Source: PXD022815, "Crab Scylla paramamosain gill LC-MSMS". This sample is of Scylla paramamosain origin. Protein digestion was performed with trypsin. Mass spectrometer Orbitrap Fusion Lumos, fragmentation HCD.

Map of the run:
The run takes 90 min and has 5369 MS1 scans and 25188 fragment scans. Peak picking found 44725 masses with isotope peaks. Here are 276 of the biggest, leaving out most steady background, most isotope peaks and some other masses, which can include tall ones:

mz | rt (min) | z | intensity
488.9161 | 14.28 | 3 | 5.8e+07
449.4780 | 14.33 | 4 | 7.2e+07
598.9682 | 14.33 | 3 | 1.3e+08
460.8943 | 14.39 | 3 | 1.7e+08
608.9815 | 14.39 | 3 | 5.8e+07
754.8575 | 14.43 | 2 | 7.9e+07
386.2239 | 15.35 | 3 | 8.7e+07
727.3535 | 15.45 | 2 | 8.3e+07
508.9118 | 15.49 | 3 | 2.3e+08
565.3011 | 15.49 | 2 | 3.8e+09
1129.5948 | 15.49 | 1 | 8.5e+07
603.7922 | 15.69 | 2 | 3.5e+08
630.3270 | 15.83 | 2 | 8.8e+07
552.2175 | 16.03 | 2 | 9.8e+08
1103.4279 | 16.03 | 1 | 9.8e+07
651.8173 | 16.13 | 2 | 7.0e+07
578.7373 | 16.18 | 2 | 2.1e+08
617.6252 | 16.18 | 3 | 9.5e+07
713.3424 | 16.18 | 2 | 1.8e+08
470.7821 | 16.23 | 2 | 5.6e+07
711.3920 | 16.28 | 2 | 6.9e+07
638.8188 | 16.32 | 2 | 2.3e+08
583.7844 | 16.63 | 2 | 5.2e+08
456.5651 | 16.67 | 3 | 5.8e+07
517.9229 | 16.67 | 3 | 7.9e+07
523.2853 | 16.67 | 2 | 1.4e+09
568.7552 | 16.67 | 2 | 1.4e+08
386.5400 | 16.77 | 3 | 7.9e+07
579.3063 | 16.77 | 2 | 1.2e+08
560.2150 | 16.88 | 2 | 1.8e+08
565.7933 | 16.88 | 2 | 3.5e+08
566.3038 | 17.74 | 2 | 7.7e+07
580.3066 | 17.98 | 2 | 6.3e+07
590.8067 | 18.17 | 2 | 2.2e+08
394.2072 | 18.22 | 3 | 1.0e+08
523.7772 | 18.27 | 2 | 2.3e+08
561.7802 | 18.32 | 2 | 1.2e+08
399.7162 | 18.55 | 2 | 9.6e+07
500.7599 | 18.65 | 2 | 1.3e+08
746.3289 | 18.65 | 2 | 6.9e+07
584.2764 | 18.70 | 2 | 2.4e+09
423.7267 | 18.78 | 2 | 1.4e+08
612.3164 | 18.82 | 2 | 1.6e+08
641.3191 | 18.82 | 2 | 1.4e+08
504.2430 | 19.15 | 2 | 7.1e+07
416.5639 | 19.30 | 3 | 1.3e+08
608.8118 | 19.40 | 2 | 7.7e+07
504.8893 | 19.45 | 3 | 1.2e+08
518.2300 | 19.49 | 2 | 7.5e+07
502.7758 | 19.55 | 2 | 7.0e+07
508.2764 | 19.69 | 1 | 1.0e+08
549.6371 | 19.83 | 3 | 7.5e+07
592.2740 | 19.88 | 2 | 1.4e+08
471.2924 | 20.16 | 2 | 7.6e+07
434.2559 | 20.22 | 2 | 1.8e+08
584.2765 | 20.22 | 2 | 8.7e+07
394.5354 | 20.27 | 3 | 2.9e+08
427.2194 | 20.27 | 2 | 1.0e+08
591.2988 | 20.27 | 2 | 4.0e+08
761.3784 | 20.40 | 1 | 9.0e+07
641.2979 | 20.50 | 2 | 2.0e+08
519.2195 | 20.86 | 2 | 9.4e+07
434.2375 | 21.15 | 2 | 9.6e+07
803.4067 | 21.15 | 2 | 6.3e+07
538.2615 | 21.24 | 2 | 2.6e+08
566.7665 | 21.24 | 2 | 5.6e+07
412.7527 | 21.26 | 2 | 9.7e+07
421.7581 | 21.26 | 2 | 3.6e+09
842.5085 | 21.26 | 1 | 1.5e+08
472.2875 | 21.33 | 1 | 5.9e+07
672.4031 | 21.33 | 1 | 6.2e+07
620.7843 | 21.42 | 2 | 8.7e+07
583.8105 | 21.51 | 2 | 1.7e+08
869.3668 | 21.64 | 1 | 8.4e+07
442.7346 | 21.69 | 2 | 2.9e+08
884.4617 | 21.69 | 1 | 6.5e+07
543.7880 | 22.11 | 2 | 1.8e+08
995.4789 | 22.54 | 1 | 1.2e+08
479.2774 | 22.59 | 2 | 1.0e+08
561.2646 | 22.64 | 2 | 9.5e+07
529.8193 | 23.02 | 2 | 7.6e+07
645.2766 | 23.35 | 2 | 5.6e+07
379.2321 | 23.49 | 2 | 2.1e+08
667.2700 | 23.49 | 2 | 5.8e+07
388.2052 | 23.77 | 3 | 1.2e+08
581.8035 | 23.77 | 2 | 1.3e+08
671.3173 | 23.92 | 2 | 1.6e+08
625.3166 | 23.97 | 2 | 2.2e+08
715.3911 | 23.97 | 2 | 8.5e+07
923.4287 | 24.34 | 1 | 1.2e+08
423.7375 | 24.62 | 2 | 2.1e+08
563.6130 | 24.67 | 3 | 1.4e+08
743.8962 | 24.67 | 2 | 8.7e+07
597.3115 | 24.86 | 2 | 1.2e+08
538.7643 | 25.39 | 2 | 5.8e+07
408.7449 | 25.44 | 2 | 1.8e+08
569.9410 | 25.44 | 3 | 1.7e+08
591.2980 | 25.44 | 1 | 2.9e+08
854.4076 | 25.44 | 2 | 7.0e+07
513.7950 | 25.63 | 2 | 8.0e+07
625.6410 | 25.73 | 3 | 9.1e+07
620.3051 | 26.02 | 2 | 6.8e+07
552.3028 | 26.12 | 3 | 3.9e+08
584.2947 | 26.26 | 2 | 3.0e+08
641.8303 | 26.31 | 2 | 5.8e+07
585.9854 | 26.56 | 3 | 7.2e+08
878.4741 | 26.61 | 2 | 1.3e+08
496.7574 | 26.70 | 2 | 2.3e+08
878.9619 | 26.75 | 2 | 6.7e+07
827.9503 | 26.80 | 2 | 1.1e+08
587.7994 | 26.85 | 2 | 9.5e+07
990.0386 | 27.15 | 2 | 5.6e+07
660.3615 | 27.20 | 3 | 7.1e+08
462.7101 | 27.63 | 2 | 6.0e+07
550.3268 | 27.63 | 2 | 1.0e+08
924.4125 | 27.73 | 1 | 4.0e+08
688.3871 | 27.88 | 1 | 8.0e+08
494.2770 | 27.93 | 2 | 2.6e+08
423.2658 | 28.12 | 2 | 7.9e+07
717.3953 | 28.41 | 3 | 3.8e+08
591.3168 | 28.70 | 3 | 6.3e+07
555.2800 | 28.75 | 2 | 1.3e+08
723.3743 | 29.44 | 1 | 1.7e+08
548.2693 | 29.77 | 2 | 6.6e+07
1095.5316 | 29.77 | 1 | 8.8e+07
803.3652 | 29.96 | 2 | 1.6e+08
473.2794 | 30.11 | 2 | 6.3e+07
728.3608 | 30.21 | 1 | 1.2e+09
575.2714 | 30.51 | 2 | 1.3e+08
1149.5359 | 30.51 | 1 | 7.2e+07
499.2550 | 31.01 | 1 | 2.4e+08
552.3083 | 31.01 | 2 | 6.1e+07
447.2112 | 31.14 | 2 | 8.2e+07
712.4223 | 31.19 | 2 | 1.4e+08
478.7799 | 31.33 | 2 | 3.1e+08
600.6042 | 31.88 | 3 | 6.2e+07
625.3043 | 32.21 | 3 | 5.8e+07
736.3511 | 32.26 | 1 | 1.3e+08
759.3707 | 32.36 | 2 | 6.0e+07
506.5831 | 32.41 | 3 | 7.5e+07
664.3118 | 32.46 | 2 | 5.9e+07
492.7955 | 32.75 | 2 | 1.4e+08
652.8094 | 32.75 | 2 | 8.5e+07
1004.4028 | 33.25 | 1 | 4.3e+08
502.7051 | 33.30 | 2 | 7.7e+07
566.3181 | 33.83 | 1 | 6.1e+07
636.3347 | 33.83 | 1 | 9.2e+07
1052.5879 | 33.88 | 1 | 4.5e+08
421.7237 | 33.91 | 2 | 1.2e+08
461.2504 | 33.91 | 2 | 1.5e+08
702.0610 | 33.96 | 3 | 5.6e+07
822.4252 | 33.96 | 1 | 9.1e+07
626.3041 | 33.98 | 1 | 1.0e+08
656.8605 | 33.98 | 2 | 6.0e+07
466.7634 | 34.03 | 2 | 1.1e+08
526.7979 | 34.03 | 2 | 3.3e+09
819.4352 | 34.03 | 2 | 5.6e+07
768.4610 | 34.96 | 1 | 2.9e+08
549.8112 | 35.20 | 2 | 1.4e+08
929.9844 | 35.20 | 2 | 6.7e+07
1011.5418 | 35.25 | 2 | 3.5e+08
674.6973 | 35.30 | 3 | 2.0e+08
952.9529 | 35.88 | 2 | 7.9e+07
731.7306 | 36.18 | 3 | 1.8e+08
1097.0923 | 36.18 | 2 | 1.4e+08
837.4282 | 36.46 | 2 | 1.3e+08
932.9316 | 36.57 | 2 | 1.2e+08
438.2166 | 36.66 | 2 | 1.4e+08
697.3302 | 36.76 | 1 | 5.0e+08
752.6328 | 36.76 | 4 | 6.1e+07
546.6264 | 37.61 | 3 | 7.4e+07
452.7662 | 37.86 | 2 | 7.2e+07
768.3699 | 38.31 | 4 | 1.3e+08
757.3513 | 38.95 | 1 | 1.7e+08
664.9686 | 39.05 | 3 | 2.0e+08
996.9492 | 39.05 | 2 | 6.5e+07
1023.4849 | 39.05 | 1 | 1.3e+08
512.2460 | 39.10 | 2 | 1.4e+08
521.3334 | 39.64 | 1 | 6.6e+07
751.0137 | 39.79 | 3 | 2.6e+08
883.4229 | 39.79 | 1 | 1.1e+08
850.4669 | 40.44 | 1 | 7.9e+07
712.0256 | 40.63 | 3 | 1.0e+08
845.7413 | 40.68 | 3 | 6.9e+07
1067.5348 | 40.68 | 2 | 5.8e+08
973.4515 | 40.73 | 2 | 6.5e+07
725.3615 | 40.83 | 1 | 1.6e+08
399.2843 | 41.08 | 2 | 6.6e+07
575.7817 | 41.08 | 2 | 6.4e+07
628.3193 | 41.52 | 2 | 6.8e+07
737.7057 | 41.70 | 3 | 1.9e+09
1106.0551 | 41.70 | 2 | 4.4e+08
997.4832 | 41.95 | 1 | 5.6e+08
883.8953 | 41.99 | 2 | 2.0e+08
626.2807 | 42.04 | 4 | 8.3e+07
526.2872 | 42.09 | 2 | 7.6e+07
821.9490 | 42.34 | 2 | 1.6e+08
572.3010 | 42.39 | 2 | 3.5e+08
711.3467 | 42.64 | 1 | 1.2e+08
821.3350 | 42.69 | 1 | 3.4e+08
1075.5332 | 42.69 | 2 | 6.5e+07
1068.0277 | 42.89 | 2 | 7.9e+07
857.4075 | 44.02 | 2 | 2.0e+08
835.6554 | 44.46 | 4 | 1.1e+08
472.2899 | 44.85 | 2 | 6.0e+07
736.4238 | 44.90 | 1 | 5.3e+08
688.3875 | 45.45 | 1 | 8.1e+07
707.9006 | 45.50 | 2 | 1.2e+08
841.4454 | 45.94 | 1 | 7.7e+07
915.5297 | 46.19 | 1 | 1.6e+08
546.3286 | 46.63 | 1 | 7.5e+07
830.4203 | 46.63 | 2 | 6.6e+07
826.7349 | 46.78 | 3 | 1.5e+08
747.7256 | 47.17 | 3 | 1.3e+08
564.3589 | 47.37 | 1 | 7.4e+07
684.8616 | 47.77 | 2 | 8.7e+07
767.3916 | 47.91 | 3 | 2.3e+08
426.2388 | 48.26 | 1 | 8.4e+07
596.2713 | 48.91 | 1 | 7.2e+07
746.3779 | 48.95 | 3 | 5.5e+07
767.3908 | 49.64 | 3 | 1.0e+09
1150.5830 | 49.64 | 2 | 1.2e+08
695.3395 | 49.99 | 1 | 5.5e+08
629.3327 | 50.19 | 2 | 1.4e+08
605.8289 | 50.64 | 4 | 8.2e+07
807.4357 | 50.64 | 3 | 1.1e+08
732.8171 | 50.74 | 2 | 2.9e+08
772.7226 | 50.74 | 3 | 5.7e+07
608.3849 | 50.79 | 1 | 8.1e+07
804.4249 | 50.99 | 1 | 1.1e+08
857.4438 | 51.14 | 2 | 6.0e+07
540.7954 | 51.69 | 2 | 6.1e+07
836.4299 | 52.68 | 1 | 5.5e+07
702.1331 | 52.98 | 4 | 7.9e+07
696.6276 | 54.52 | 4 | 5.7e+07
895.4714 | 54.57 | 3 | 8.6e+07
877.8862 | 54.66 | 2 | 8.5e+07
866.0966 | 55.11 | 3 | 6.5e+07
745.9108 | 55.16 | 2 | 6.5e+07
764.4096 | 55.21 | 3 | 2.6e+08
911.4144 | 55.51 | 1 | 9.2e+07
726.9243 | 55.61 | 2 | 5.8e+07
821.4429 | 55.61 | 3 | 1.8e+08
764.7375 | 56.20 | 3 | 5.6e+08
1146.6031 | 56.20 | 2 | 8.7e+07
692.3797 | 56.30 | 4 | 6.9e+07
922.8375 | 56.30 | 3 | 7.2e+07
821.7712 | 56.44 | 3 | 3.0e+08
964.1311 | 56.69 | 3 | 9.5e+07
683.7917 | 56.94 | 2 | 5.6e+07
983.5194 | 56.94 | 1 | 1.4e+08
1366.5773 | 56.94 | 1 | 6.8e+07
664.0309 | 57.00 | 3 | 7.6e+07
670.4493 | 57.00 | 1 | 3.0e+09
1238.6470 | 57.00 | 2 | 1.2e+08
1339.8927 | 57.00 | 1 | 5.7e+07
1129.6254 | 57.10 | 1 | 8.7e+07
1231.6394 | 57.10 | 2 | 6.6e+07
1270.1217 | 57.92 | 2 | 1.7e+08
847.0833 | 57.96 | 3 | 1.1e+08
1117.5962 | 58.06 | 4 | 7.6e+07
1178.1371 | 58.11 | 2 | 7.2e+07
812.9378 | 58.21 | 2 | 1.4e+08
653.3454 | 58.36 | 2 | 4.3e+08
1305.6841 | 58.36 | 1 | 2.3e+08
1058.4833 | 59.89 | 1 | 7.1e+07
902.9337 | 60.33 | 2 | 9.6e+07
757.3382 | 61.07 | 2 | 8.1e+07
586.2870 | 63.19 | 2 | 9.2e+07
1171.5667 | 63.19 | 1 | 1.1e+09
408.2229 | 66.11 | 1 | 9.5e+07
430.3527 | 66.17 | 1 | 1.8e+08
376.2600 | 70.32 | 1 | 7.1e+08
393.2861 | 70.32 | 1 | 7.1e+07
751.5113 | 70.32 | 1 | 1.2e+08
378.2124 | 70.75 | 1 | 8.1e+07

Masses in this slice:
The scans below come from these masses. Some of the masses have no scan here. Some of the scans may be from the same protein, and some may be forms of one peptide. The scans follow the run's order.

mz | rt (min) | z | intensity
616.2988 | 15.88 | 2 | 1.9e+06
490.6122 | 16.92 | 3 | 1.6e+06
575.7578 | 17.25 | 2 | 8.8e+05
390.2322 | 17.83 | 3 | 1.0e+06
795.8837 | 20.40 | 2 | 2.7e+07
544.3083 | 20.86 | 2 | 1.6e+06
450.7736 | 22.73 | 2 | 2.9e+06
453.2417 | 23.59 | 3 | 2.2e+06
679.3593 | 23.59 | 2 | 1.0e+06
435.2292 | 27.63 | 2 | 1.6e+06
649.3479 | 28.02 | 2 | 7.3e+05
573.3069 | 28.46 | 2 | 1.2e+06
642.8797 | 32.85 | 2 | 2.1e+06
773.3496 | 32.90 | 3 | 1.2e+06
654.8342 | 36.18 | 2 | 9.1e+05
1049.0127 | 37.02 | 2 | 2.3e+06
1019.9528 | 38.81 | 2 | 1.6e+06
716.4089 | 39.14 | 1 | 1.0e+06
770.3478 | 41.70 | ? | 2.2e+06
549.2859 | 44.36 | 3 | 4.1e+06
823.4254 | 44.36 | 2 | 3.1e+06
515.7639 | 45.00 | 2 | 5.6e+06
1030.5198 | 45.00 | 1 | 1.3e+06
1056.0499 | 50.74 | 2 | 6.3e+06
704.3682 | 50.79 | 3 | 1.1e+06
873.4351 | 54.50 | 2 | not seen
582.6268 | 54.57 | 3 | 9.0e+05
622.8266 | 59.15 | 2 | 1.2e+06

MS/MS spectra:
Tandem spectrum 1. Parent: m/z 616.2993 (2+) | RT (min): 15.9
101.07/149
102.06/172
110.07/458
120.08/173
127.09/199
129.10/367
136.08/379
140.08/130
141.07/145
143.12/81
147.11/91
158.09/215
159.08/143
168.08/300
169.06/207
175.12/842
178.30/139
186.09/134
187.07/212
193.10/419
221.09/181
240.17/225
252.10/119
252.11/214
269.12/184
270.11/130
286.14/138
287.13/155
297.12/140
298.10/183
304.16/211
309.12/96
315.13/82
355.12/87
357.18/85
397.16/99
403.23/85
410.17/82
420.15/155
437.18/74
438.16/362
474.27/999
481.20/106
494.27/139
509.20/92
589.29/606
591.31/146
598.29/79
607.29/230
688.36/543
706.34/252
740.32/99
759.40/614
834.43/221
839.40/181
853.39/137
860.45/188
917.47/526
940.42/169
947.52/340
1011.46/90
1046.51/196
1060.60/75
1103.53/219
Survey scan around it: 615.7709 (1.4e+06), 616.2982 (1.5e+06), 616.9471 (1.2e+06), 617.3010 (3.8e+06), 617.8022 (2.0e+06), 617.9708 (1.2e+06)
Ion assignments:
y(1) +R 175.12
y(2) +E 304.16
y(3) +V 403.23
y(4) +A 474.27
y(5) +D 589.29
y(6) +V 688.36
y(7) +A 759.40
y(8) +T 860.45
y(9) +G 917.47
y(10) +E 1046.51
y(11) +G 1103.53
b(2) +QG 186.09
b(3) +E 315.13
b(2)-H2O 168.08
b(2)-NH3 169.06
b(3)-H2O 297.12
b(3)-NH3 298.10
b(4)-NH3 355.12
b(8)-H2O 740.32
a(1) 101.07
a(2) 158.09
a(3) 287.13
precursor-H2O^2+ 607.29
internal-GT-H2O 141.07
internal-GT 159.08
internal-GE 187.07
internal-AVD 286.14
internal-AVDA 357.18
E immonium 102.06
Candidate: QGEGTAVDAVER
Chance of being right: 99%

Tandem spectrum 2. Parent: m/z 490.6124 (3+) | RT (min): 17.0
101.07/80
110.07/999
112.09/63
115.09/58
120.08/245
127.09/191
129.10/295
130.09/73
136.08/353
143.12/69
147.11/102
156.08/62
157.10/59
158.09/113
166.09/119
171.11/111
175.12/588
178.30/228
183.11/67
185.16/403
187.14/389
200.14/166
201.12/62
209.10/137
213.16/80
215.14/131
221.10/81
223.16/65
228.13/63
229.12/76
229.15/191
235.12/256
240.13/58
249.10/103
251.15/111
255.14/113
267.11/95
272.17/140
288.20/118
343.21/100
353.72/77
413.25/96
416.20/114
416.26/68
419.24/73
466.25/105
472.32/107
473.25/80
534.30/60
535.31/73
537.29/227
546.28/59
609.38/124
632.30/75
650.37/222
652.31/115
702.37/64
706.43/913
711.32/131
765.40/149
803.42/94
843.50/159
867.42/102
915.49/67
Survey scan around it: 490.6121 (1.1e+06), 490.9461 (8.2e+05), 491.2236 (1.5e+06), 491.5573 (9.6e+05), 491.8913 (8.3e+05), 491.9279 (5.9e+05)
Ion assignments:
y(1) +R 175.12
y(2) +I 288.20
y(4) +AI 472.32
y(5) +H 609.38
y(6) +P 706.43
y(6)^2+ 353.72
y(7) +H 843.50
b(2) +LV 213.16
y(1)-NH3 158.09
a(2) 185.16
internal-PHAI 419.24
H immonium 110.07
R-NH3 immonium 112.09
Candidate: LVEEGVHPHAIIR
Chance of being right: 99%

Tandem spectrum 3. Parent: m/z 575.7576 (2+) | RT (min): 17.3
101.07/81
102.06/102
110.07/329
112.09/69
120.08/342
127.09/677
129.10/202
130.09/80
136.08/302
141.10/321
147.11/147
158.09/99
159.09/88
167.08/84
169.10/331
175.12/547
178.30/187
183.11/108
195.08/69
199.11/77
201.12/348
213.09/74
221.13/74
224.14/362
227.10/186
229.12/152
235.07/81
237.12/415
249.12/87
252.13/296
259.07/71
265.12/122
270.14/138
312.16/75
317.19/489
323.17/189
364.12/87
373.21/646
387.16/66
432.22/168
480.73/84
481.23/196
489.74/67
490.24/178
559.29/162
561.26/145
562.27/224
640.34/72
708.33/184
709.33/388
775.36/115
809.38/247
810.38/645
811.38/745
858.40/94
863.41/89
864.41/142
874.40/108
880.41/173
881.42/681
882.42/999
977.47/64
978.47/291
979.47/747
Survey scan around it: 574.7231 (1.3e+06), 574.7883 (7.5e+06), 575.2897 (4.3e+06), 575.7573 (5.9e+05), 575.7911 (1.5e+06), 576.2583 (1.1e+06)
Ion assignments:
y(1) +K 147.11
y(3) +PE 373.21
y(4) +W 559.29
y(6) +SE 775.36
b(2) +VE 229.12
y(1)-H2O 129.10
y(1)-NH3 130.09
y(7)-CH4SO 858.40
b(3)-CH4SO 312.16
a(2) 201.12
E immonium 102.06
W immonium 159.09
Candidate: VEM(+15.99)SEWPEK
Chance of being right: 90%

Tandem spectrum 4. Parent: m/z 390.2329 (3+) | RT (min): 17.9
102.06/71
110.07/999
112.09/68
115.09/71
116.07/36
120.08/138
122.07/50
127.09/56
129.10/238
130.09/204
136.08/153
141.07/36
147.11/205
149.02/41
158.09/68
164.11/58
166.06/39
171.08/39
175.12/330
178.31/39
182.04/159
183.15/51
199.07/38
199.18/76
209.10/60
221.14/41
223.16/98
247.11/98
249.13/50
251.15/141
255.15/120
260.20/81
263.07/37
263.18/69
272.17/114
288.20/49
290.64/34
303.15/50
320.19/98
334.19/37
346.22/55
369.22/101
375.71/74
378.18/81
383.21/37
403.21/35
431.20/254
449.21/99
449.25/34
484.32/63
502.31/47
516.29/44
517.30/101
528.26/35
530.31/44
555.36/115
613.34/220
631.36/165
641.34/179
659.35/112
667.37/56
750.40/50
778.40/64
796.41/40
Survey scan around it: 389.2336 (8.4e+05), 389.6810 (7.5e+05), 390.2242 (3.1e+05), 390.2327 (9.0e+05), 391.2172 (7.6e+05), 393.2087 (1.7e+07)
Ion assignments:
y(1) +K 147.11
y(2) +L 260.20
b(3) +EYR 449.21
b(5) +PI 659.35
b(6) +H 796.41
y(1)-H2O 129.10
y(1)-NH3 130.09
b(3)-H2O 431.20
b(4)-H2O 528.26
b(5)-H2O 641.34
b(6)-H2O 778.40
a(1) 102.06
a(5) 631.36
internal-YRPI 530.31
H immonium 110.07
R-NH3 immonium 112.09
Y immonium 136.08
Candidate: EYRPIHLLK
Chance of being right: 99%

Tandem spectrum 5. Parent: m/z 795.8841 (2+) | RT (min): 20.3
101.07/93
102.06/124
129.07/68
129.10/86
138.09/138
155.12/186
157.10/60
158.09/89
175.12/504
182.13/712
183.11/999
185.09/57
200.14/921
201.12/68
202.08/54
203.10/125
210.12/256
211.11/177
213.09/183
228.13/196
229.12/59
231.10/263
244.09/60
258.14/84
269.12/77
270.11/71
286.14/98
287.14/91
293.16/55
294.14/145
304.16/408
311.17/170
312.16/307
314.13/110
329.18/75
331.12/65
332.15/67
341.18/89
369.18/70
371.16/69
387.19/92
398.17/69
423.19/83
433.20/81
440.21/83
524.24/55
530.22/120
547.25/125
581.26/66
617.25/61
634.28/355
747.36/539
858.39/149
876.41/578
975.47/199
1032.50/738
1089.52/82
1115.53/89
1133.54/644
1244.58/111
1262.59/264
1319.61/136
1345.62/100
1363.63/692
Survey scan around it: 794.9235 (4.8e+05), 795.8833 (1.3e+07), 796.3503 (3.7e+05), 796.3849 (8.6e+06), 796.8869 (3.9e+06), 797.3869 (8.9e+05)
Ion assignments:
y(1) +R 175.12
y(2) +E 304.16
y(3) +E 433.20
y(4) +N 547.25
y(5) +S 634.28
y(6) +L 747.36
y(7) +E 876.41
y(8) +V 975.47
y(9) +G 1032.50
y(10) +T 1133.54
y(11) +E 1262.59
y(12) +T 1363.63
b(2) +QV 228.13
b(3) +T 329.18
y(1)-NH3 158.09
y(2)-NH3 287.14
y(4)-NH3 530.22
y(5)-NH3 617.25
y(7)-H2O 858.39
y(10)-H2O 1115.53
y(11)-H2O 1244.58
y(12)-H2O 1345.62
b(2)-H2O 210.12
b(2)-NH3 211.11
b(3)-H2O 311.17
b(3)-NH3 312.16
b(4)-H2O 440.21
a(1) 101.07
a(2) 200.14
internal-GV-CO 129.10
internal-GV 157.10
internal-VT-H2O 183.11
internal-VT 201.12
internal-SN 202.08
internal-TE-CO 203.10
internal-TE-H2O 213.09
internal-VE 229.12
internal-TE 231.10
internal-NE 244.09
internal-TGV 258.14
internal-GVE 286.14
internal-TET-H2O 314.13
internal-SNE 331.12
internal-TET 332.15
internal-ETGV 387.19
E immonium 102.06
Candidate: QVTETGVELSNEER
Chance of being right: 99%

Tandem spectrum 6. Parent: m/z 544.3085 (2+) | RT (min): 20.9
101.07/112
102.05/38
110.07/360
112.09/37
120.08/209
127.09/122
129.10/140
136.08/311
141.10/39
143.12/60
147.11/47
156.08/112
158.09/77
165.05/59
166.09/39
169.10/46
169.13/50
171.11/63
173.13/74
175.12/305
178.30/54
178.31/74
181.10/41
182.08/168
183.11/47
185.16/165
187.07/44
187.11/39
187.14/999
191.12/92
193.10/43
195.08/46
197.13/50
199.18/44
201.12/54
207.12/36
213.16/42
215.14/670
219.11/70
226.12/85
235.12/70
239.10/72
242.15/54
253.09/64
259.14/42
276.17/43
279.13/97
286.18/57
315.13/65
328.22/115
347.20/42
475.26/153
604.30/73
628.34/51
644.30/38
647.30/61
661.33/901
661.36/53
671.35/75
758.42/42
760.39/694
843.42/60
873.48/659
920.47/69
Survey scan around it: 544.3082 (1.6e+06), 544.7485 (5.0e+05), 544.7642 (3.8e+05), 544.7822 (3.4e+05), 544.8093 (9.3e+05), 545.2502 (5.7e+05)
Ion assignments:
y(1) +R 175.12
y(2) +T 276.17
y(3) +A 347.20
y(4) +Q 475.26
y(5) +E 604.30
y(6) +G 661.33
y(7) +V 760.39
y(8) +L 873.48
b(2) +TL 215.14
b(3) +L 328.22
y(1)-NH3 158.09
y(2)-NH3 259.14
y(6)-NH3 644.30
b(2)-H2O 197.13
a(2) 187.14
internal-LV-CO 185.16
internal-GE 187.07
internal-LV 213.16
internal-GEQ 315.13
Q immonium 101.07
E immonium 102.05
R-NH3 immonium 112.09
Candidate: TLLVGEQATR
Chance of being right: 99%

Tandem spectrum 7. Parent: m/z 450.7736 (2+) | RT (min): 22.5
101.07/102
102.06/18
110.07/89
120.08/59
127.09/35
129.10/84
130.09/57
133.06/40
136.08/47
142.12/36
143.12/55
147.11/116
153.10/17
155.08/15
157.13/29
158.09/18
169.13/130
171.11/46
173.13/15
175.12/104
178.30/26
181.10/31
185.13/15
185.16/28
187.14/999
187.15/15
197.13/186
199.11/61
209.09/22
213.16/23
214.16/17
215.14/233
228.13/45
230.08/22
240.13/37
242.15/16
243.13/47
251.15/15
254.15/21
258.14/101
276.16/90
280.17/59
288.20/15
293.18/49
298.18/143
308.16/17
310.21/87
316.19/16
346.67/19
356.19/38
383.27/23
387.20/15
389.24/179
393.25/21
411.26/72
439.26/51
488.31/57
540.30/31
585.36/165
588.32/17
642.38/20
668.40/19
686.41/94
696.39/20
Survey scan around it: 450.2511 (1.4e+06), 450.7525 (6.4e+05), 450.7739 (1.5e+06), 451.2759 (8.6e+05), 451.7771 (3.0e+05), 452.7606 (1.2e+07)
Ion assignments:
y(1) +K 147.11
y(2) +E 276.16
y(3) +L 389.24
y(4) +V 488.31
y(5) +P 585.36
y(5)^2+ 293.18
y(6) +T 686.41
b(2) +TL 215.14
b(3) +T 316.19
y(1)-H2O 129.10
y(1)-NH3 130.09
y(2)-H2O 258.14
y(6)-H2O 668.40
b(2)-H2O 197.13
b(3)-H2O 298.18
a(2) 187.14
internal-TP-CO 171.11
internal-TP-H2O 181.10
internal-VL-CO 185.16
internal-TP 199.11
internal-VL 213.16
internal-LE 243.13
internal-PVL 310.21
internal-LTPV 411.26
internal-PVLE 439.26
E immonium 102.06
Candidate: TLTPVLEK
Chance of being right: 99%

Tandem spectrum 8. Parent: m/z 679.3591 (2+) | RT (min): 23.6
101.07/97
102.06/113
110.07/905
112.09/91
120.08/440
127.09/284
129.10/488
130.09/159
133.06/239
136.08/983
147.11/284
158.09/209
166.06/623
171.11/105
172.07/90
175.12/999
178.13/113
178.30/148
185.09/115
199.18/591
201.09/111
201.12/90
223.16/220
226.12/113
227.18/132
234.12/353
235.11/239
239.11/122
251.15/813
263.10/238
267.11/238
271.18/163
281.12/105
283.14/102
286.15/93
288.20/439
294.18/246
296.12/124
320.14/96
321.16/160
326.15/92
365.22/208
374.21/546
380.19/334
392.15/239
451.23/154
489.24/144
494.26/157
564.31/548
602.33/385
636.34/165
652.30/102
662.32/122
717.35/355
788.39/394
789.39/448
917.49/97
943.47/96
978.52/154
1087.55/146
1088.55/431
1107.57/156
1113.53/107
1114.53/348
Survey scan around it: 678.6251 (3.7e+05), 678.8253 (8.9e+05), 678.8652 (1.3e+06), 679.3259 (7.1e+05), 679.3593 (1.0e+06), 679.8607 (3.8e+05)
Ion assignments:
y(1) +K 147.11
y(2) +F 294.18
y(3) +A 365.22
y(4) +E 494.26
y(9) 978.52
y(10) +E 1107.57
b(2) +IH 251.15
b(3) +E 380.19
b(4) +A 451.23
b(5) +L 564.31
y(1)-H2O 129.10
y(1)-NH3 130.09
a(2) 223.16
E immonium 102.06
H immonium 110.07
F immonium 120.08
Candidate: IHEALNSVEAFK
Chance of being right: 99%

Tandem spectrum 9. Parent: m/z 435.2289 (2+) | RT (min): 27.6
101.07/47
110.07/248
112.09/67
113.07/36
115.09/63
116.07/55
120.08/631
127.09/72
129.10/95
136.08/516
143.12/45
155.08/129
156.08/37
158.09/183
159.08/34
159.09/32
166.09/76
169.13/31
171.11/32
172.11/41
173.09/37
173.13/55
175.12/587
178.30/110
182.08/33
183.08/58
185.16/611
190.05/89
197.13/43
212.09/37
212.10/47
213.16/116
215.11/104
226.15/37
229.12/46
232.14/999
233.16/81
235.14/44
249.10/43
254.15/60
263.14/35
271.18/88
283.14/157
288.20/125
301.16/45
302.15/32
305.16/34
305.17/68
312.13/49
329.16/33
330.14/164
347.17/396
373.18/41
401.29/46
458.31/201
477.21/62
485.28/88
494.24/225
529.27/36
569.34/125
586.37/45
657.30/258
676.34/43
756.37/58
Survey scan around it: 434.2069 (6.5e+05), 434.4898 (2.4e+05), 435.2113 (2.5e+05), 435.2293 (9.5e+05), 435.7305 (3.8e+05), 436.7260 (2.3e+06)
Ion assignments:
y(1) +R 175.12
y(2) +G 232.14
y(3) +N(+0.98) 347.17
y(4) +F 494.24
y(5) +Y 657.30
y(6) +V 756.37
b(2) +LV 213.16
y(1)-NH3 158.09
y(2)-NH3 215.11
y(3)-H2O 329.16
y(3)-NH3 330.14
y(4)-NH3 477.21
a(2) 185.16
internal-VY-CO 235.14
internal-VY 263.14
R-NH3 immonium 112.09
F immonium 120.08
Y immonium 136.08
Candidate: LVYFN(+0.98)GR
Chance of being right: 99%

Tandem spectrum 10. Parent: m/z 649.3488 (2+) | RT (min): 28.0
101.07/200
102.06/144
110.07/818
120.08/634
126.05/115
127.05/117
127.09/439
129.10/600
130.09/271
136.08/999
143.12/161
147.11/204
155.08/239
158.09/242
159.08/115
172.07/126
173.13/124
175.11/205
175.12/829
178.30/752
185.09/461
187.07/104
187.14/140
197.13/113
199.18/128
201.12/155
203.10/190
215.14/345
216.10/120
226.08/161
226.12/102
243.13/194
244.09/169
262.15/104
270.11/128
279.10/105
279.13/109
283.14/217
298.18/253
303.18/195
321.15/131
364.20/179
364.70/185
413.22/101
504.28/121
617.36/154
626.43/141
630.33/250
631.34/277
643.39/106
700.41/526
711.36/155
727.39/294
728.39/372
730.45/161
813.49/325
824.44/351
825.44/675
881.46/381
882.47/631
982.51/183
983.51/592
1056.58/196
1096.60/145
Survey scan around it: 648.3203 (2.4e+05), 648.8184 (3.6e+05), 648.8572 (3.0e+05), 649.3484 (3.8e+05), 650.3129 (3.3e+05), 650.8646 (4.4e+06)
Ion assignments:
y(1) +R 175.12
y(6) 630.33
y(7) +P 727.39
y(7)^2+ 364.20
y(8) +P 824.44
y(9) +G 881.46
y(10) +T 982.51
b(2) +TT 203.10
y(1)-NH3 158.09
b(2)-H2O 185.09
b(3)-H2O 298.18
a(2) 175.11
F immonium 120.08
Candidate: TTLTGPPPGPGFR
Chance of being right: 99%

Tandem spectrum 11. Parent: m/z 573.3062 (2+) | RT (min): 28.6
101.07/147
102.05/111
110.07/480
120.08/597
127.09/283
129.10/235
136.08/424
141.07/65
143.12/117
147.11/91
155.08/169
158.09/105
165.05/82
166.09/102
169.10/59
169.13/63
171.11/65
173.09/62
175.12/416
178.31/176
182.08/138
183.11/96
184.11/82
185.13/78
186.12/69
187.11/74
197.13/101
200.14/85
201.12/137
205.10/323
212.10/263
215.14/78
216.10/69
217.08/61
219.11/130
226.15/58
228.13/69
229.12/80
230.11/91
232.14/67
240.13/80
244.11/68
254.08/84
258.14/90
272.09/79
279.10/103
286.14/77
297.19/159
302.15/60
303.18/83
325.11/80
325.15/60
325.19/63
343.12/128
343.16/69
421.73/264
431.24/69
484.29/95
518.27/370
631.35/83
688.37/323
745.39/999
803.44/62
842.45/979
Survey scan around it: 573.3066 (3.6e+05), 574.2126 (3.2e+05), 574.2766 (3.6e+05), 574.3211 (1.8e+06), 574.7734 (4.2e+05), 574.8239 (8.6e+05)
Ion assignments:
y(1) +R 175.12
y(2) +G 232.14
y(3) +A 303.18
y(4) +Q 431.24
y(5) +S 518.27
y(6) +L 631.35
y(7) +G 688.37
y(8) +G 745.39
y(9) +P 842.45
y(9)^2+ 421.73
b(2) +FG 205.10
y(1)-NH3 158.09
internal-PG-CO 127.09
internal-GL-CO 143.12
internal-PG 155.08
internal-VP-CO 169.13
internal-GL 171.11
internal-LS-H2O 183.11
internal-VP 197.13
internal-LS 201.12
internal-PGG 212.10
internal-SQ 216.10
internal-GGL 228.13
internal-GLS-H2O 240.13
internal-GLS 258.14
internal-PGGL 325.19
Q immonium 101.07
F immonium 120.08
Candidate: FGVPGGLSQAGR
Chance of being right: 99%

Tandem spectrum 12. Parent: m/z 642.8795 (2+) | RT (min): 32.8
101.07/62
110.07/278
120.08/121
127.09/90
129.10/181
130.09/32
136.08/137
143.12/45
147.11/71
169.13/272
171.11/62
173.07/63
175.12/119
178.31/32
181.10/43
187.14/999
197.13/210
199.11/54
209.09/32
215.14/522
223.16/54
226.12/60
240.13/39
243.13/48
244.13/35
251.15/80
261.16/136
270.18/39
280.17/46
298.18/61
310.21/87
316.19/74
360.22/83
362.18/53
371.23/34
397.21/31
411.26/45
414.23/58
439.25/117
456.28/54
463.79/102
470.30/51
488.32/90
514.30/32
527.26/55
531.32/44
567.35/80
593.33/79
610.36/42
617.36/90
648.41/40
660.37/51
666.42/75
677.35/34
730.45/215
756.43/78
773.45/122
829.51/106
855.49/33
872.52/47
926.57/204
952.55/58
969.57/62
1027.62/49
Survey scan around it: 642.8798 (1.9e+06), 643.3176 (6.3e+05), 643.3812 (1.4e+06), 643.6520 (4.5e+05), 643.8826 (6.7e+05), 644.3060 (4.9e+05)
Relative to scan 7, the neutral mass is about 384.21 Da heavier. The peaks in common include scan 7's b(2), b(3) and y(1). Moved by the same mass: that scan's y(2) to 660.37 (y(5) here), y(3) to 773.45 (y(6) here), y(4) to 872.52 (y(7) here), y(5) to 969.57 (y(8) here).
Ion assignments:
y(1) +K 147.11
y(2) +N 261.16
y(3) +V 360.22
y(4) +K(+43.01) 531.32
y(5) +E 660.37
y(6) +L 773.45
y(7) +V 872.52
y(8) +P 969.57
b(2) +TL 215.14
b(3) +T 316.19
y(1)-H2O 129.10
y(1)-NH3 130.09
y(2)-NH3 244.13
y(4)-NH3 514.30
y(6)-NH3 756.43
y(7)-NH3 855.49
y(8)-NH3 952.55
b(2)-H2O 197.13
b(3)-H2O 298.18
a(2) 187.14
internal-TP-CO 171.11
internal-TP-H2O 181.10
internal-TP 199.11
internal-LE 243.13
internal-PVL 310.21
internal-LTPV 411.26
internal-LEK(+43.01) 414.23
internal-PVLE 439.25
internal-PVLEK(+43.01) 610.36
Candidate: TLTPVLEK(+43.01)VNK
Chance of being right: 90%

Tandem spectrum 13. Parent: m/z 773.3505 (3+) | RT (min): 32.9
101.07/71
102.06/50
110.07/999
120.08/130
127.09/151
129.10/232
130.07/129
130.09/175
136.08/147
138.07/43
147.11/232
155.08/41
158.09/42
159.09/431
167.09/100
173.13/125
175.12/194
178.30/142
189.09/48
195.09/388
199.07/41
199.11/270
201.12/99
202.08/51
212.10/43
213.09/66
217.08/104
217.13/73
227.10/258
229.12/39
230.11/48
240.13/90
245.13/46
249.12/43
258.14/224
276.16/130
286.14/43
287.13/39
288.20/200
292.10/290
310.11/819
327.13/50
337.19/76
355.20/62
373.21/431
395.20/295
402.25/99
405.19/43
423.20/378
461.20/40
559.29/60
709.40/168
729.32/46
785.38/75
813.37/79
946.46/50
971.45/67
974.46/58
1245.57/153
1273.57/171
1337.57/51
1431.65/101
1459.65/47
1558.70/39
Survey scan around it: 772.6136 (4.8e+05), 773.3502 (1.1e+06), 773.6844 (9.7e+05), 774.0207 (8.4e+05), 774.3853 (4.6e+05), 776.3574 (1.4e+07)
Against scan 3, this peptide measures about 1167.53 Da heavier. The peaks in common include scan 3's y(1), y(3) and y(4).
Ion assignments:
y(1) +K 147.11
y(2) +E 276.16
y(3) +P 373.21
y(4) +W 559.29
b(2) +HG 195.09
b(3) +D 310.11
b(4) +I 423.20
b(4)^2+ 212.10
y(1)-H2O 129.10
y(1)-NH3 130.09
y(2)-H2O 258.14
y(3)-H2O 355.20
b(3)-H2O 292.10
b(4)-H2O 405.19
a(2) 167.09
a(4) 395.20
internal-TD-CO 189.09
internal-TD-H2O 199.07
internal-PE-CO 199.11
internal-DI-CO 201.12
internal-TD 217.08
internal-PF-CO 217.13
internal-PE 227.10
internal-DI 229.12
internal-PF 245.13
internal-FT 249.12
internal-GDI 286.14
internal-PFTD 461.20
E immonium 102.06
H immonium 110.07
F immonium 120.08
W immonium 159.09
Candidate: HGDIPFTDERVEM(+15.99)SEWPEK
Chance of being right: 90%

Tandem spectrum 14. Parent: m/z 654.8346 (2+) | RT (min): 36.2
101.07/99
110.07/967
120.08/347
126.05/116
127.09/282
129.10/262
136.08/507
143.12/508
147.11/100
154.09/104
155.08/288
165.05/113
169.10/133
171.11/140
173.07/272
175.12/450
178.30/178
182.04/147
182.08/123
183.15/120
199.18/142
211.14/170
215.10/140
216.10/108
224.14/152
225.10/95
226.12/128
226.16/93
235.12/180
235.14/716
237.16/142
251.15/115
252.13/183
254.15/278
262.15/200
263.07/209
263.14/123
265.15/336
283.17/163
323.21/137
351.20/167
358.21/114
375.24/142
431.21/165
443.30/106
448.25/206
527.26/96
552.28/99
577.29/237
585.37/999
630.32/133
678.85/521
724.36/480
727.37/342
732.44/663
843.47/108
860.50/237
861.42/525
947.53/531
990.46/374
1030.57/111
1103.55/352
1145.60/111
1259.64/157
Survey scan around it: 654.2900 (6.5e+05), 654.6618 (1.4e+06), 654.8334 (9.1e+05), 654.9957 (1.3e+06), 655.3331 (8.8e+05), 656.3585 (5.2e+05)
Ion assignments:
y(1) +R 175.12
y(2) +S 262.15
y(3) +I 375.24
y(5) +PI 585.37
y(6) +F 732.44
y(7) +Q 860.50
y(8) +S 947.53
b(2) +VD 215.10
y(3)-NH3 358.21
y(7)-NH3 843.47
y(9)-CH4SO 1030.57
y(10)-CH4SO 1145.60
Q immonium 101.07
F immonium 120.08
Candidate: VDM(+15.99)SQFPIISR
Chance of being right: 99%

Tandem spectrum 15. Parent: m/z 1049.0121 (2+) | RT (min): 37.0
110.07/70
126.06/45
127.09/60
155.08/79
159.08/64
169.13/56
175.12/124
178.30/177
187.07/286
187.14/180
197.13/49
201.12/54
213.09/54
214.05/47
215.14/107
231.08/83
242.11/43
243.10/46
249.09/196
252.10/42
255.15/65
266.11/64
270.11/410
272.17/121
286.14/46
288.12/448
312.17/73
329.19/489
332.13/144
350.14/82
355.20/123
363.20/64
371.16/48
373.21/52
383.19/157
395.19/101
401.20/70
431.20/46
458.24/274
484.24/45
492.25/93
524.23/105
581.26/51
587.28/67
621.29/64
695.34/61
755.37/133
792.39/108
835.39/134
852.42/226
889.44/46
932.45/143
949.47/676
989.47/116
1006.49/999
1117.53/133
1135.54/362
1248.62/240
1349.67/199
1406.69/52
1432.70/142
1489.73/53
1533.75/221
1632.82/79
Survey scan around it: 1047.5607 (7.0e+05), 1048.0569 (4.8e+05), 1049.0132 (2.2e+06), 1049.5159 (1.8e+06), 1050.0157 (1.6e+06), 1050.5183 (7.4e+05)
Ion assignments:
y(1) +R 175.12
y(2) +P 272.17
y(3) +G 329.19
y(4) +E 458.24
y(5) +E 587.28
y(7) +PA 755.37
y(8) +P 852.42
y(9) +P 949.47
y(10) +G 1006.49
y(11) +E 1135.54
y(12) +L 1248.62
y(13) +T 1349.67
b(2) +GE 187.07
b(3) +T 288.12
b(4) +I 401.20
y(2)-NH3 255.15
y(3)-NH3 312.17
y(8)-NH3 835.39
y(9)-NH3 932.45
y(10)-NH3 989.47
y(11)-H2O 1117.53
y(14)-CH4SO 1432.70
y(15)-CH4SO 1533.75
y(16)-CH4SO 1632.82
b(3)-H2O 270.11
b(4)-H2O 383.19
a(2) 159.08
a(4) 373.21
internal-GP-CO 127.09
internal-GP 155.08
internal-TI-CO 187.14
internal-TI-H2O 197.13
internal-VT 201.12
internal-TI 215.14
internal-TM(+15.99)-H2O 231.08
internal-TM(+15.99) 249.09
internal-TM(+15.99)T-H2O 332.13
internal-TM(+15.99)T 350.14
internal-PPPA 363.20
internal-PPAE 395.19
internal-PPPAE 492.25
internal-PPAEE 524.23
internal-PPAEEG 581.26
internal-PPPAEE 621.29
Candidate: GETIVTM(+15.99)TLEGPPPAEEGPR
Chance of being right: 99%

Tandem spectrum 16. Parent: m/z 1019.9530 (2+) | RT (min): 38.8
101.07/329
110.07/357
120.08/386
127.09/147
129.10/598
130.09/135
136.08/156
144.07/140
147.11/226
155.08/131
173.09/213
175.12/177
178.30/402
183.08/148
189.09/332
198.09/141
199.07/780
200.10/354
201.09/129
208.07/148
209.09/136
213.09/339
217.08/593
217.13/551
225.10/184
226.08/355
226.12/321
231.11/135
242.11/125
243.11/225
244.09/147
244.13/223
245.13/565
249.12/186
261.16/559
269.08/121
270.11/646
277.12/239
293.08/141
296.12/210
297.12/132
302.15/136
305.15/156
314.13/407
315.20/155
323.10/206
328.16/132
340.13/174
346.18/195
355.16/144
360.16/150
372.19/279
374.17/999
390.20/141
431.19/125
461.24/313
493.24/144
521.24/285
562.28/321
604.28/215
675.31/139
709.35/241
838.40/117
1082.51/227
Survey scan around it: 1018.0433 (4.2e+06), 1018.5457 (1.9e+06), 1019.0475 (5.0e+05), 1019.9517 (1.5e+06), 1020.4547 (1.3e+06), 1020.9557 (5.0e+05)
Ion assignments:
y(1) +K 147.11
y(2) +N 261.16
y(3) +E 390.20
y(4) +A 461.24
y(5) +T 562.28
y(6) +F 709.35
y(7) +E 838.40
y(9) +PF 1082.51
b(2) +DT 217.08
y(1)-H2O 129.10
y(1)-NH3 130.09
y(2)-NH3 244.13
y(3)-H2O 372.19
b(2)-H2O 199.07
b(3)-H2O 270.11
a(2) 189.09
internal-PDT-H2O 296.12
internal-PDT 314.13
internal-TPF-H2O 328.16
internal-TPF 346.18
internal-PFE 374.17
internal-PFEF 521.24
Q immonium 101.07
F immonium 120.08
Candidate: DTAQNNPDTPFEFTAENK
Chance of being right: 99%

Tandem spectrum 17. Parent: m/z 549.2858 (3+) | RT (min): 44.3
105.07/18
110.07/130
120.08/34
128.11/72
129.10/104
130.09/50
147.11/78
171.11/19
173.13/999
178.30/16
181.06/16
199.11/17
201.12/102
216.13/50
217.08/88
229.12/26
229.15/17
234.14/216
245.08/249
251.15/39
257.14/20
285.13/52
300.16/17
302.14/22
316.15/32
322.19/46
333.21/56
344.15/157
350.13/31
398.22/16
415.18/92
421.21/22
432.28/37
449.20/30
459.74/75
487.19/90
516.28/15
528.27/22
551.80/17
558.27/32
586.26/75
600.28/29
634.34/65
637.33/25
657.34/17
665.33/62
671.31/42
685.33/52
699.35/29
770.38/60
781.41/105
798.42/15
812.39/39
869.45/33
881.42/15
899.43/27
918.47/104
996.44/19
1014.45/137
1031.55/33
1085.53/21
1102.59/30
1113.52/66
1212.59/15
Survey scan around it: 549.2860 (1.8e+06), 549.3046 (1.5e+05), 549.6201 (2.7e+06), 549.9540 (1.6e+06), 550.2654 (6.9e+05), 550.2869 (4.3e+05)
Ion assignments:
y(1) +K 147.11
y(2) +S 234.14
y(3) +V 333.21
y(4) +V 432.28
y(6) +SD 634.34
y(7) +F 781.41
y(8) +H 918.47
y(8)^2+ 459.74
y(9) +L 1031.55
y(9)^2+ 516.28
y(10) +A 1102.59
y(10)^2+ 551.80
b(2) +SI 201.12
b(3) +D 316.15
y(1)-H2O 129.10
y(1)-NH3 130.09
y(2)-H2O 216.13
a(2) 173.13
internal-VA 171.11
internal-DE-CO 217.08
internal-ID 229.12
internal-DE 245.08
internal-LH 251.15
internal-HF-CO 257.14
internal-HF 285.13
internal-EVA 300.16
internal-SDV 302.14
internal-ALH 322.19
internal-DEV 344.15
internal-FSD 350.13
internal-LHF 398.22
internal-DEVA 415.18
internal-FSDV 449.20
internal-HFSD 487.19
H immonium 110.07
F immonium 120.08
Candidate: SIDEVALHFSDVVSK
Chance of being right: 99%

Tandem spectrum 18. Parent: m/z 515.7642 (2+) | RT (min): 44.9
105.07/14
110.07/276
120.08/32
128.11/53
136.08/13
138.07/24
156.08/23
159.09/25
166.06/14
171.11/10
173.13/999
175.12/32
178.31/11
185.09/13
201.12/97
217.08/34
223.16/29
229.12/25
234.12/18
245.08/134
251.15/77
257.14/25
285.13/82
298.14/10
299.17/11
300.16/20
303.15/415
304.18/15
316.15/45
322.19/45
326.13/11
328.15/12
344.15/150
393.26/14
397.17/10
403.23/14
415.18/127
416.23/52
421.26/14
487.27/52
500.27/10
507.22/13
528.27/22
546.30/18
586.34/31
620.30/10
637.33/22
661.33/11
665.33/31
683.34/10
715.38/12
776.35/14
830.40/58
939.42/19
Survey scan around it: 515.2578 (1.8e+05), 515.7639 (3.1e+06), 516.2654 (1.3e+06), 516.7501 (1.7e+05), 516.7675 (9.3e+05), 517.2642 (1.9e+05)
Relative to scan 17, the neutral mass is about 615.32 Da lighter. Recurring here: that scan's b(2) and b(3). Shifted by that mass: scan 17's y(8) to 303.15 (y(2) here), y(9) to 416.23 (y(3) here), y(10) to 487.27 (y(4) here).
Ion assignments:
y(2) +HF 303.15
y(3) +L 416.23
y(4) +A 487.27
y(5) +V 586.34
y(6) +E 715.38
y(7) +D 830.40
b(2) +SI 201.12
b(3) +D 316.15
y(2)-H2O 285.13
b(3)-H2O 298.14
a(2) 173.13
internal-VA 171.11
internal-DE-CO 217.08
internal-LH-CO 223.16
internal-ID 229.12
internal-DE 245.08
internal-LH 251.15
internal-EVA 300.16
internal-ALH 322.19
internal-DEV-H2O 326.13
internal-DEV 344.15
internal-DEVA 415.18
internal-VALH 421.26
H immonium 110.07
F immonium 120.08
Candidate: SIDEVALHF
Chance of being right: 99%

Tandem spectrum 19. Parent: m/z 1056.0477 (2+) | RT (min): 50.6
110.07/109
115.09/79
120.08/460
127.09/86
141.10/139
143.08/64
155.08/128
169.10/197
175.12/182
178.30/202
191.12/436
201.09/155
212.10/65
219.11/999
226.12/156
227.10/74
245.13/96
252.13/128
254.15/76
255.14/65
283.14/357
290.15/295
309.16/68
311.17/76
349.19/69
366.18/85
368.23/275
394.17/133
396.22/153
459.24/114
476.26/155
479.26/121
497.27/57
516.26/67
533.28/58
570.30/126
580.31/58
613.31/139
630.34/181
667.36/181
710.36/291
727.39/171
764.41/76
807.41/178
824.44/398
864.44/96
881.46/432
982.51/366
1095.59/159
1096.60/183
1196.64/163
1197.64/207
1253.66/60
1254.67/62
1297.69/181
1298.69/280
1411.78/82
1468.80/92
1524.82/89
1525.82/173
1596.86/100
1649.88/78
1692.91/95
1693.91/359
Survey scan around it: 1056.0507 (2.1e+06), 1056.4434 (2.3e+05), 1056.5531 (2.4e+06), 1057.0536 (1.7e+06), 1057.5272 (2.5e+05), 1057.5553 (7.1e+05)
Compared with scan 10, this peptide measures about 813.40 Da heavier. The peaks in common include that scan's y(1), y(6), y(7), y(8), y(9) and y(10).
Ion assignments:
y(1) +R 175.12
y(4) +PGF 476.26
y(5) +G 533.28
y(6) +P 630.34
y(7) +P 727.39
y(8) +P 824.44
y(9) +G 881.46
y(10) +T 982.51
y(11) +L 1095.59
y(12) +T 1196.64
y(13) +T 1297.69
y(16) +GGL 1524.82
y(18) +PA 1692.91
b(2) +FA 219.11
b(3) +A 290.15
y(4)-NH3 459.24
y(5)-NH3 516.26
y(6)-NH3 613.31
y(7)-NH3 710.36
y(8)-NH3 807.41
y(9)-NH3 864.44
a(2) 191.12
internal-AA-CO 115.09
internal-GP-CO 127.09
internal-PA-CO 141.10
internal-AA 143.08
internal-GP 155.08
internal-PA 169.10
internal-AE 201.09
internal-GPG 212.10
internal-PAG 226.12
internal-EP 227.10
internal-GPP 252.13
internal-PAGG 283.14
internal-PGPG 309.16
internal-GPPP 349.19
internal-PAGGL 396.22
internal-PAGGLT 497.27
F immonium 120.08
y(11) M+1 1096.60
y(12) M+1 1197.64
y(13) M+1 1298.69
Candidate: FAAEPAGGLTTLTGPPPGPGFR
Chance of being right: 99%

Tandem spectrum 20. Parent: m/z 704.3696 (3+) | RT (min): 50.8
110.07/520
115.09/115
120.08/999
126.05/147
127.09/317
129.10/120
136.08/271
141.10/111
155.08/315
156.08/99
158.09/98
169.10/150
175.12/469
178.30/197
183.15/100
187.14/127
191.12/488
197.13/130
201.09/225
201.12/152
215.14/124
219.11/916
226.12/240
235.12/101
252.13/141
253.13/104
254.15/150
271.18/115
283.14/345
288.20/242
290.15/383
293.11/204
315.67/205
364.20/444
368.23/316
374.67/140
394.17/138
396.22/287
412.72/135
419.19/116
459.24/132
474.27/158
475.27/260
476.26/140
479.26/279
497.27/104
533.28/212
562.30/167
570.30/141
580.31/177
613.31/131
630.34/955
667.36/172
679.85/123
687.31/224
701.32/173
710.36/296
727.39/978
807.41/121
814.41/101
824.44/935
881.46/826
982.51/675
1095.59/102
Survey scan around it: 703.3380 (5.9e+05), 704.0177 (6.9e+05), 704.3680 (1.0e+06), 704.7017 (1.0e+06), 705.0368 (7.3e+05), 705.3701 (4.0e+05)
Same neutral mass as scan 19, at another charge and at about the same time. Shared peaks include scan 19's y(4), y(5), y(6), y(7), y(8), y(9), y(10) and y(11).
Ion assignments:
y(1) +R 175.12
y(4) +PGF 476.26
y(5) +G 533.28
y(6) +P 630.34
y(6)^2+ 315.67
y(7) +P 727.39
y(7)^2+ 364.20
y(8) +P 824.44
y(8)^2+ 412.72
y(9) +G 881.46
y(10) +T 982.51
y(11) +L 1095.59
b(2) +FA 219.11
b(3) +A 290.15
b(4) +E 419.19
b(8) 701.32
b(9) +L 814.41
y(1)-NH3 158.09
y(4)-NH3 459.24
y(6)-NH3 613.31
y(7)-NH3 710.36
y(8)-NH3 807.41
a(2) 191.12
internal-GP-CO 127.09
internal-PA-CO 141.10
internal-GP 155.08
internal-PA 169.10
internal-LT-CO 187.14
internal-LT-H2O 197.13
internal-AE 201.09
internal-LT 215.14
internal-PAG 226.12
internal-GPP 252.13
internal-PAGG 283.14
internal-PAGGL 396.22
internal-PAGGLT 497.27
F immonium 120.08
Candidate: FAAEPAGGLTTLTGPPPGPGFR
Chance of being right: 99%

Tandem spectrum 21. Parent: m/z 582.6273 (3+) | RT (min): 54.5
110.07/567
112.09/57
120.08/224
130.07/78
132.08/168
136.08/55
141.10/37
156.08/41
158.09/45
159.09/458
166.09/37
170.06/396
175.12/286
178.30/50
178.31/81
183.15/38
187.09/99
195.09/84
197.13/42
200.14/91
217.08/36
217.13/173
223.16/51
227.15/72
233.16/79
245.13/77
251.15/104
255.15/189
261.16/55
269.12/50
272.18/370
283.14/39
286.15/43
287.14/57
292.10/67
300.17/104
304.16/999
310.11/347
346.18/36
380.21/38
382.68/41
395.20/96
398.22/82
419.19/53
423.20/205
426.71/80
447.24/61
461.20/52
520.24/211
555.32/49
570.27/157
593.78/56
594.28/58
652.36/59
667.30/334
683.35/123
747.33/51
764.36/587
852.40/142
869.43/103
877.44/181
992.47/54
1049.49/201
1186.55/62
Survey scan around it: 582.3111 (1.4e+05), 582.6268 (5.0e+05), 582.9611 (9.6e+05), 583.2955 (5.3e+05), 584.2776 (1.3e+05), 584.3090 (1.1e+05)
Ion assignments:
y(1) +R 175.12
y(2) +E 304.16
y(3) +D 419.19
y(4) +T 520.24
y(5) +F 667.30
y(6) +P 764.36
y(6)^2+ 382.68
y(7) +I 877.44
y(8) +D 992.47
y(9) +G 1049.49
y(10) +H 1186.55
y(10)^2+ 593.78
b(2) +WI 300.17
b(3) +F 447.24
b(7) 869.43
y(1)-NH3 158.09
y(2)-H2O 286.15
y(2)-NH3 287.14
y(6)-NH3 747.33
a(2) 272.18
internal-HG 195.09
internal-TD 217.08
internal-PF-CO 217.13
internal-LH-CO 223.16
internal-IF-CO 233.16
internal-PF 245.13
internal-LH 251.15
internal-IF 261.16
internal-HGD 310.11
internal-PFT 346.18
internal-FLH 398.22
internal-LHGD 423.20
internal-PFTD 461.20
H immonium 110.07
R-NH3 immonium 112.09
F immonium 120.08
W immonium 159.09
y(10)^2+ M+1 594.28
Candidate: WIFLHGDIPFTDER
Chance of being right: 99%

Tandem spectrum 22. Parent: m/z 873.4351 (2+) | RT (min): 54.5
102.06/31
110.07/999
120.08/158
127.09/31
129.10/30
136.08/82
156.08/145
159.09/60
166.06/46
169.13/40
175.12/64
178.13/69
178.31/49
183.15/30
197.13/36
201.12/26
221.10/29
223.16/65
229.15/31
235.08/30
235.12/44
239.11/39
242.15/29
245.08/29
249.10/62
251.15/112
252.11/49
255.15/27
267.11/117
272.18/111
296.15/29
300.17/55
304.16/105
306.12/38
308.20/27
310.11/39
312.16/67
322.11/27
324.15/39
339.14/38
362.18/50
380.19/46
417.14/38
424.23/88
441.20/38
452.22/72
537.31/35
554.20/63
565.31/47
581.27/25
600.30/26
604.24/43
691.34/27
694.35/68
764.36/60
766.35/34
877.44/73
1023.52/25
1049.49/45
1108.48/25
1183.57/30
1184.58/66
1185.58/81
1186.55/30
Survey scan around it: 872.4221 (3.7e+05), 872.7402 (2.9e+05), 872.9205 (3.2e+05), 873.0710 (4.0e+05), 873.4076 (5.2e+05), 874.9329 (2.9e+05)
Same neutral mass as scan 21, at another charge and at about the same time. The peaks in common include scan 21's b(2), y(1), y(2), y(6), y(7), y(9) and y(10).
Ion assignments:
y(1) +R 175.12
y(2) +E 304.16
y(6) 764.36
y(7) +I 877.44
y(9) +GD 1049.49
y(10) +H 1186.55
b(2) +WI 300.17
a(2) 272.18
internal-LH-CO 223.16
internal-DE 245.08
internal-LH 251.15
internal-HGD 310.11
E immonium 102.06
H immonium 110.07
F immonium 120.08
W immonium 159.09
Candidate: WIFLHGDIPFTDER
Chance of being right: 99%

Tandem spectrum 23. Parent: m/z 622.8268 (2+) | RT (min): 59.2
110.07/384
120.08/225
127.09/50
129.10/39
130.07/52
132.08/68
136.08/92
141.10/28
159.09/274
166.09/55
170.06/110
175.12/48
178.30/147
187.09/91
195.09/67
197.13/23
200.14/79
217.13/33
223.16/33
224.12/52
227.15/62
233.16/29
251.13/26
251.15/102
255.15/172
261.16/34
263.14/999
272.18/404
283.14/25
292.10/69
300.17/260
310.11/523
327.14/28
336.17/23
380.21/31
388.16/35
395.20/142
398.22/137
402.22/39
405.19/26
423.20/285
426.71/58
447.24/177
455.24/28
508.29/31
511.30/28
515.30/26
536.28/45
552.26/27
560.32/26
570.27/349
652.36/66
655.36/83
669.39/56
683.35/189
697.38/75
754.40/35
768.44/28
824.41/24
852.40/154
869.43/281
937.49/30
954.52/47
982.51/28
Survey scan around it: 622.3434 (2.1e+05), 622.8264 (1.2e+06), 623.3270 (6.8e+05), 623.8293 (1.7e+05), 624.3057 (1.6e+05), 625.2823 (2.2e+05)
Against scan 21, this peptide measures about 501.22 Da lighter. Shared peaks include that scan's b(2), b(3) and b(7). Moved by the same mass: scan 21's y(5) to 166.09 (y(1) here), y(6) to 263.14 (y(2) here).
Ion assignments:
y(1) +F 166.09
y(2) +P 263.14
b(2) +WI 300.17
b(3) +F 447.24
b(4) +L 560.32
b(5) +H 697.38
b(6) +G 754.40
b(7) +D 869.43
b(8) +I 982.51
a(2) 272.18
a(5) 669.39
a(8) 954.52
internal-HG 195.09
internal-LH-CO 223.16
internal-IF-CO 233.16
internal-LH 251.15
internal-IF 261.16
internal-HGD 310.11
internal-FLH 398.22
internal-LHGD 423.20
internal-FLHG 455.24
internal-IFLH 511.30
H immonium 110.07
F immonium 120.08
W immonium 159.09
Candidate: WIFLHGDIPF
Chance of being right: 99%

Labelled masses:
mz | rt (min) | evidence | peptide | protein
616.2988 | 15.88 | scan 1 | QGEGTAVDAVER | N(4)-(beta-N-acetylglucosaminyl)-L-asparaginase (A0AAW0TFI1)
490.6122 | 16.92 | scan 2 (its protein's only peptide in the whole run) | LVEEGVHPHAIIR | T-complex protein 1 subunit eta (A0AAW0SMD2) (rests on one peptide)
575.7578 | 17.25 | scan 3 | VEM(+15.99)SEWPEK | glutathione transferase (A0AAW0TIX1)
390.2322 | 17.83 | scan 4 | EYRPIHLLK | maleylacetoacetate isomerase (A0AAW0UGG4)
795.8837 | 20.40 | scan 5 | QVTETGVELSNEER | 14-3-3 protein zeta (H9C3G6)
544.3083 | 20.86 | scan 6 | TLLVGEQATR | N(4)-(beta-N-acetylglucosaminyl)-L-asparaginase (A0AAW0TFI1)
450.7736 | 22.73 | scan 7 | TLTPVLEK | glutathione transferase (A0AAW0TIX1)
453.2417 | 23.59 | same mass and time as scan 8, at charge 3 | IHEALNSVEAFK | maleylacetoacetate isomerase (A0AAW0UGG4)
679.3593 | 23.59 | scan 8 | IHEALNSVEAFK | maleylacetoacetate isomerase (A0AAW0UGG4)
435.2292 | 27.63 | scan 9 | LVYFN(+0.98)GR | glutathione transferase (A0AAW0TIX1)
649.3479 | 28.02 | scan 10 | TTLTGPPPGPGFR | Uncharacterized protein (A0AAW0SVY5)
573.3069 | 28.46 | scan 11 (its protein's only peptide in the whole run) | FGVPGGLSQAGR | Uncharacterized protein (A0AAW0TN01) (rests on one peptide)
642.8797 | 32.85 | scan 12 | TLTPVLEK(+43.01)VNK | glutathione transferase (A0AAW0TIX1)
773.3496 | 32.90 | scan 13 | HGDIPFTDERVEM(+15.99)SEWPEK | glutathione transferase (A0AAW0TIX1)
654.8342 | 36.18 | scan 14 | VDM(+15.99)SQFPIISR | maleylacetoacetate isomerase (A0AAW0UGG4)
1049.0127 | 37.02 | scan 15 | GETIVTM(+15.99)TLEGPPPAEEGPR | Sm protein B (A0AAW0U874)
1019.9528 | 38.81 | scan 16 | DTAQNNPDTPFEFTAENK | Uncharacterized protein (A0AAW0SVY5)
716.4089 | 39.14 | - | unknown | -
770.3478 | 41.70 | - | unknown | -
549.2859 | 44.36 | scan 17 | SIDEVALHFSDVVSK | glutathione transferase (A0AAW0TIX1)
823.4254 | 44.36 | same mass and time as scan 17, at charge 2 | SIDEVALHFSDVVSK | glutathione transferase (A0AAW0TIX1)
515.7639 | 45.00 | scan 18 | SIDEVALHF | glutathione transferase (A0AAW0TIX1)
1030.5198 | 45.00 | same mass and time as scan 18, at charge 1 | SIDEVALHF | glutathione transferase (A0AAW0TIX1)
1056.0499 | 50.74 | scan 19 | FAAEPAGGLTTLTGPPPGPGFR | Uncharacterized protein (A0AAW0SVY5)
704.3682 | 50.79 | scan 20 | FAAEPAGGLTTLTGPPPGPGFR | Uncharacterized protein (A0AAW0SVY5)
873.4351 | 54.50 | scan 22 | WIFLHGDIPFTDER | glutathione transferase (A0AAW0TIX1)
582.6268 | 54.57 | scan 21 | WIFLHGDIPFTDER | glutathione transferase (A0AAW0TIX1)
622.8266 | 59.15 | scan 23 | WIFLHGDIPF | glutathione transferase (A0AAW0TIX1)

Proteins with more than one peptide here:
- Scans 1 and 6: 2 peptides of N(4)-(beta-N-acetylglucosaminyl)-L-asparaginase (O3P69_010839, A0AAW0TFI1). These scans cover residues 59-70 and 136-145 of its 358 residues.
- Scans 3, 7, 9, 12, 13, 17, 18, 21, 22 and 23: 9 peptides of glutathione transferase (O3P69_018200, A0AAW0TIX1). These scans cover residues 6-12, 20-42, 127-137 and 160-174 of its 203 residues.
- Scans 4, 8 and 14: 3 peptides of maleylacetoacetate isomerase (O3P69_003691, A0AAW0UGG4). These scans cover residues 32-40 and 175-197 of its 212 residues.
- Scans 10, 16, 19 and 20: 3 peptides of Uncharacterized protein (O3P69_019454, A0AAW0SVY5). These scans cover residues 37-54 and 218-239 of its 244 residues.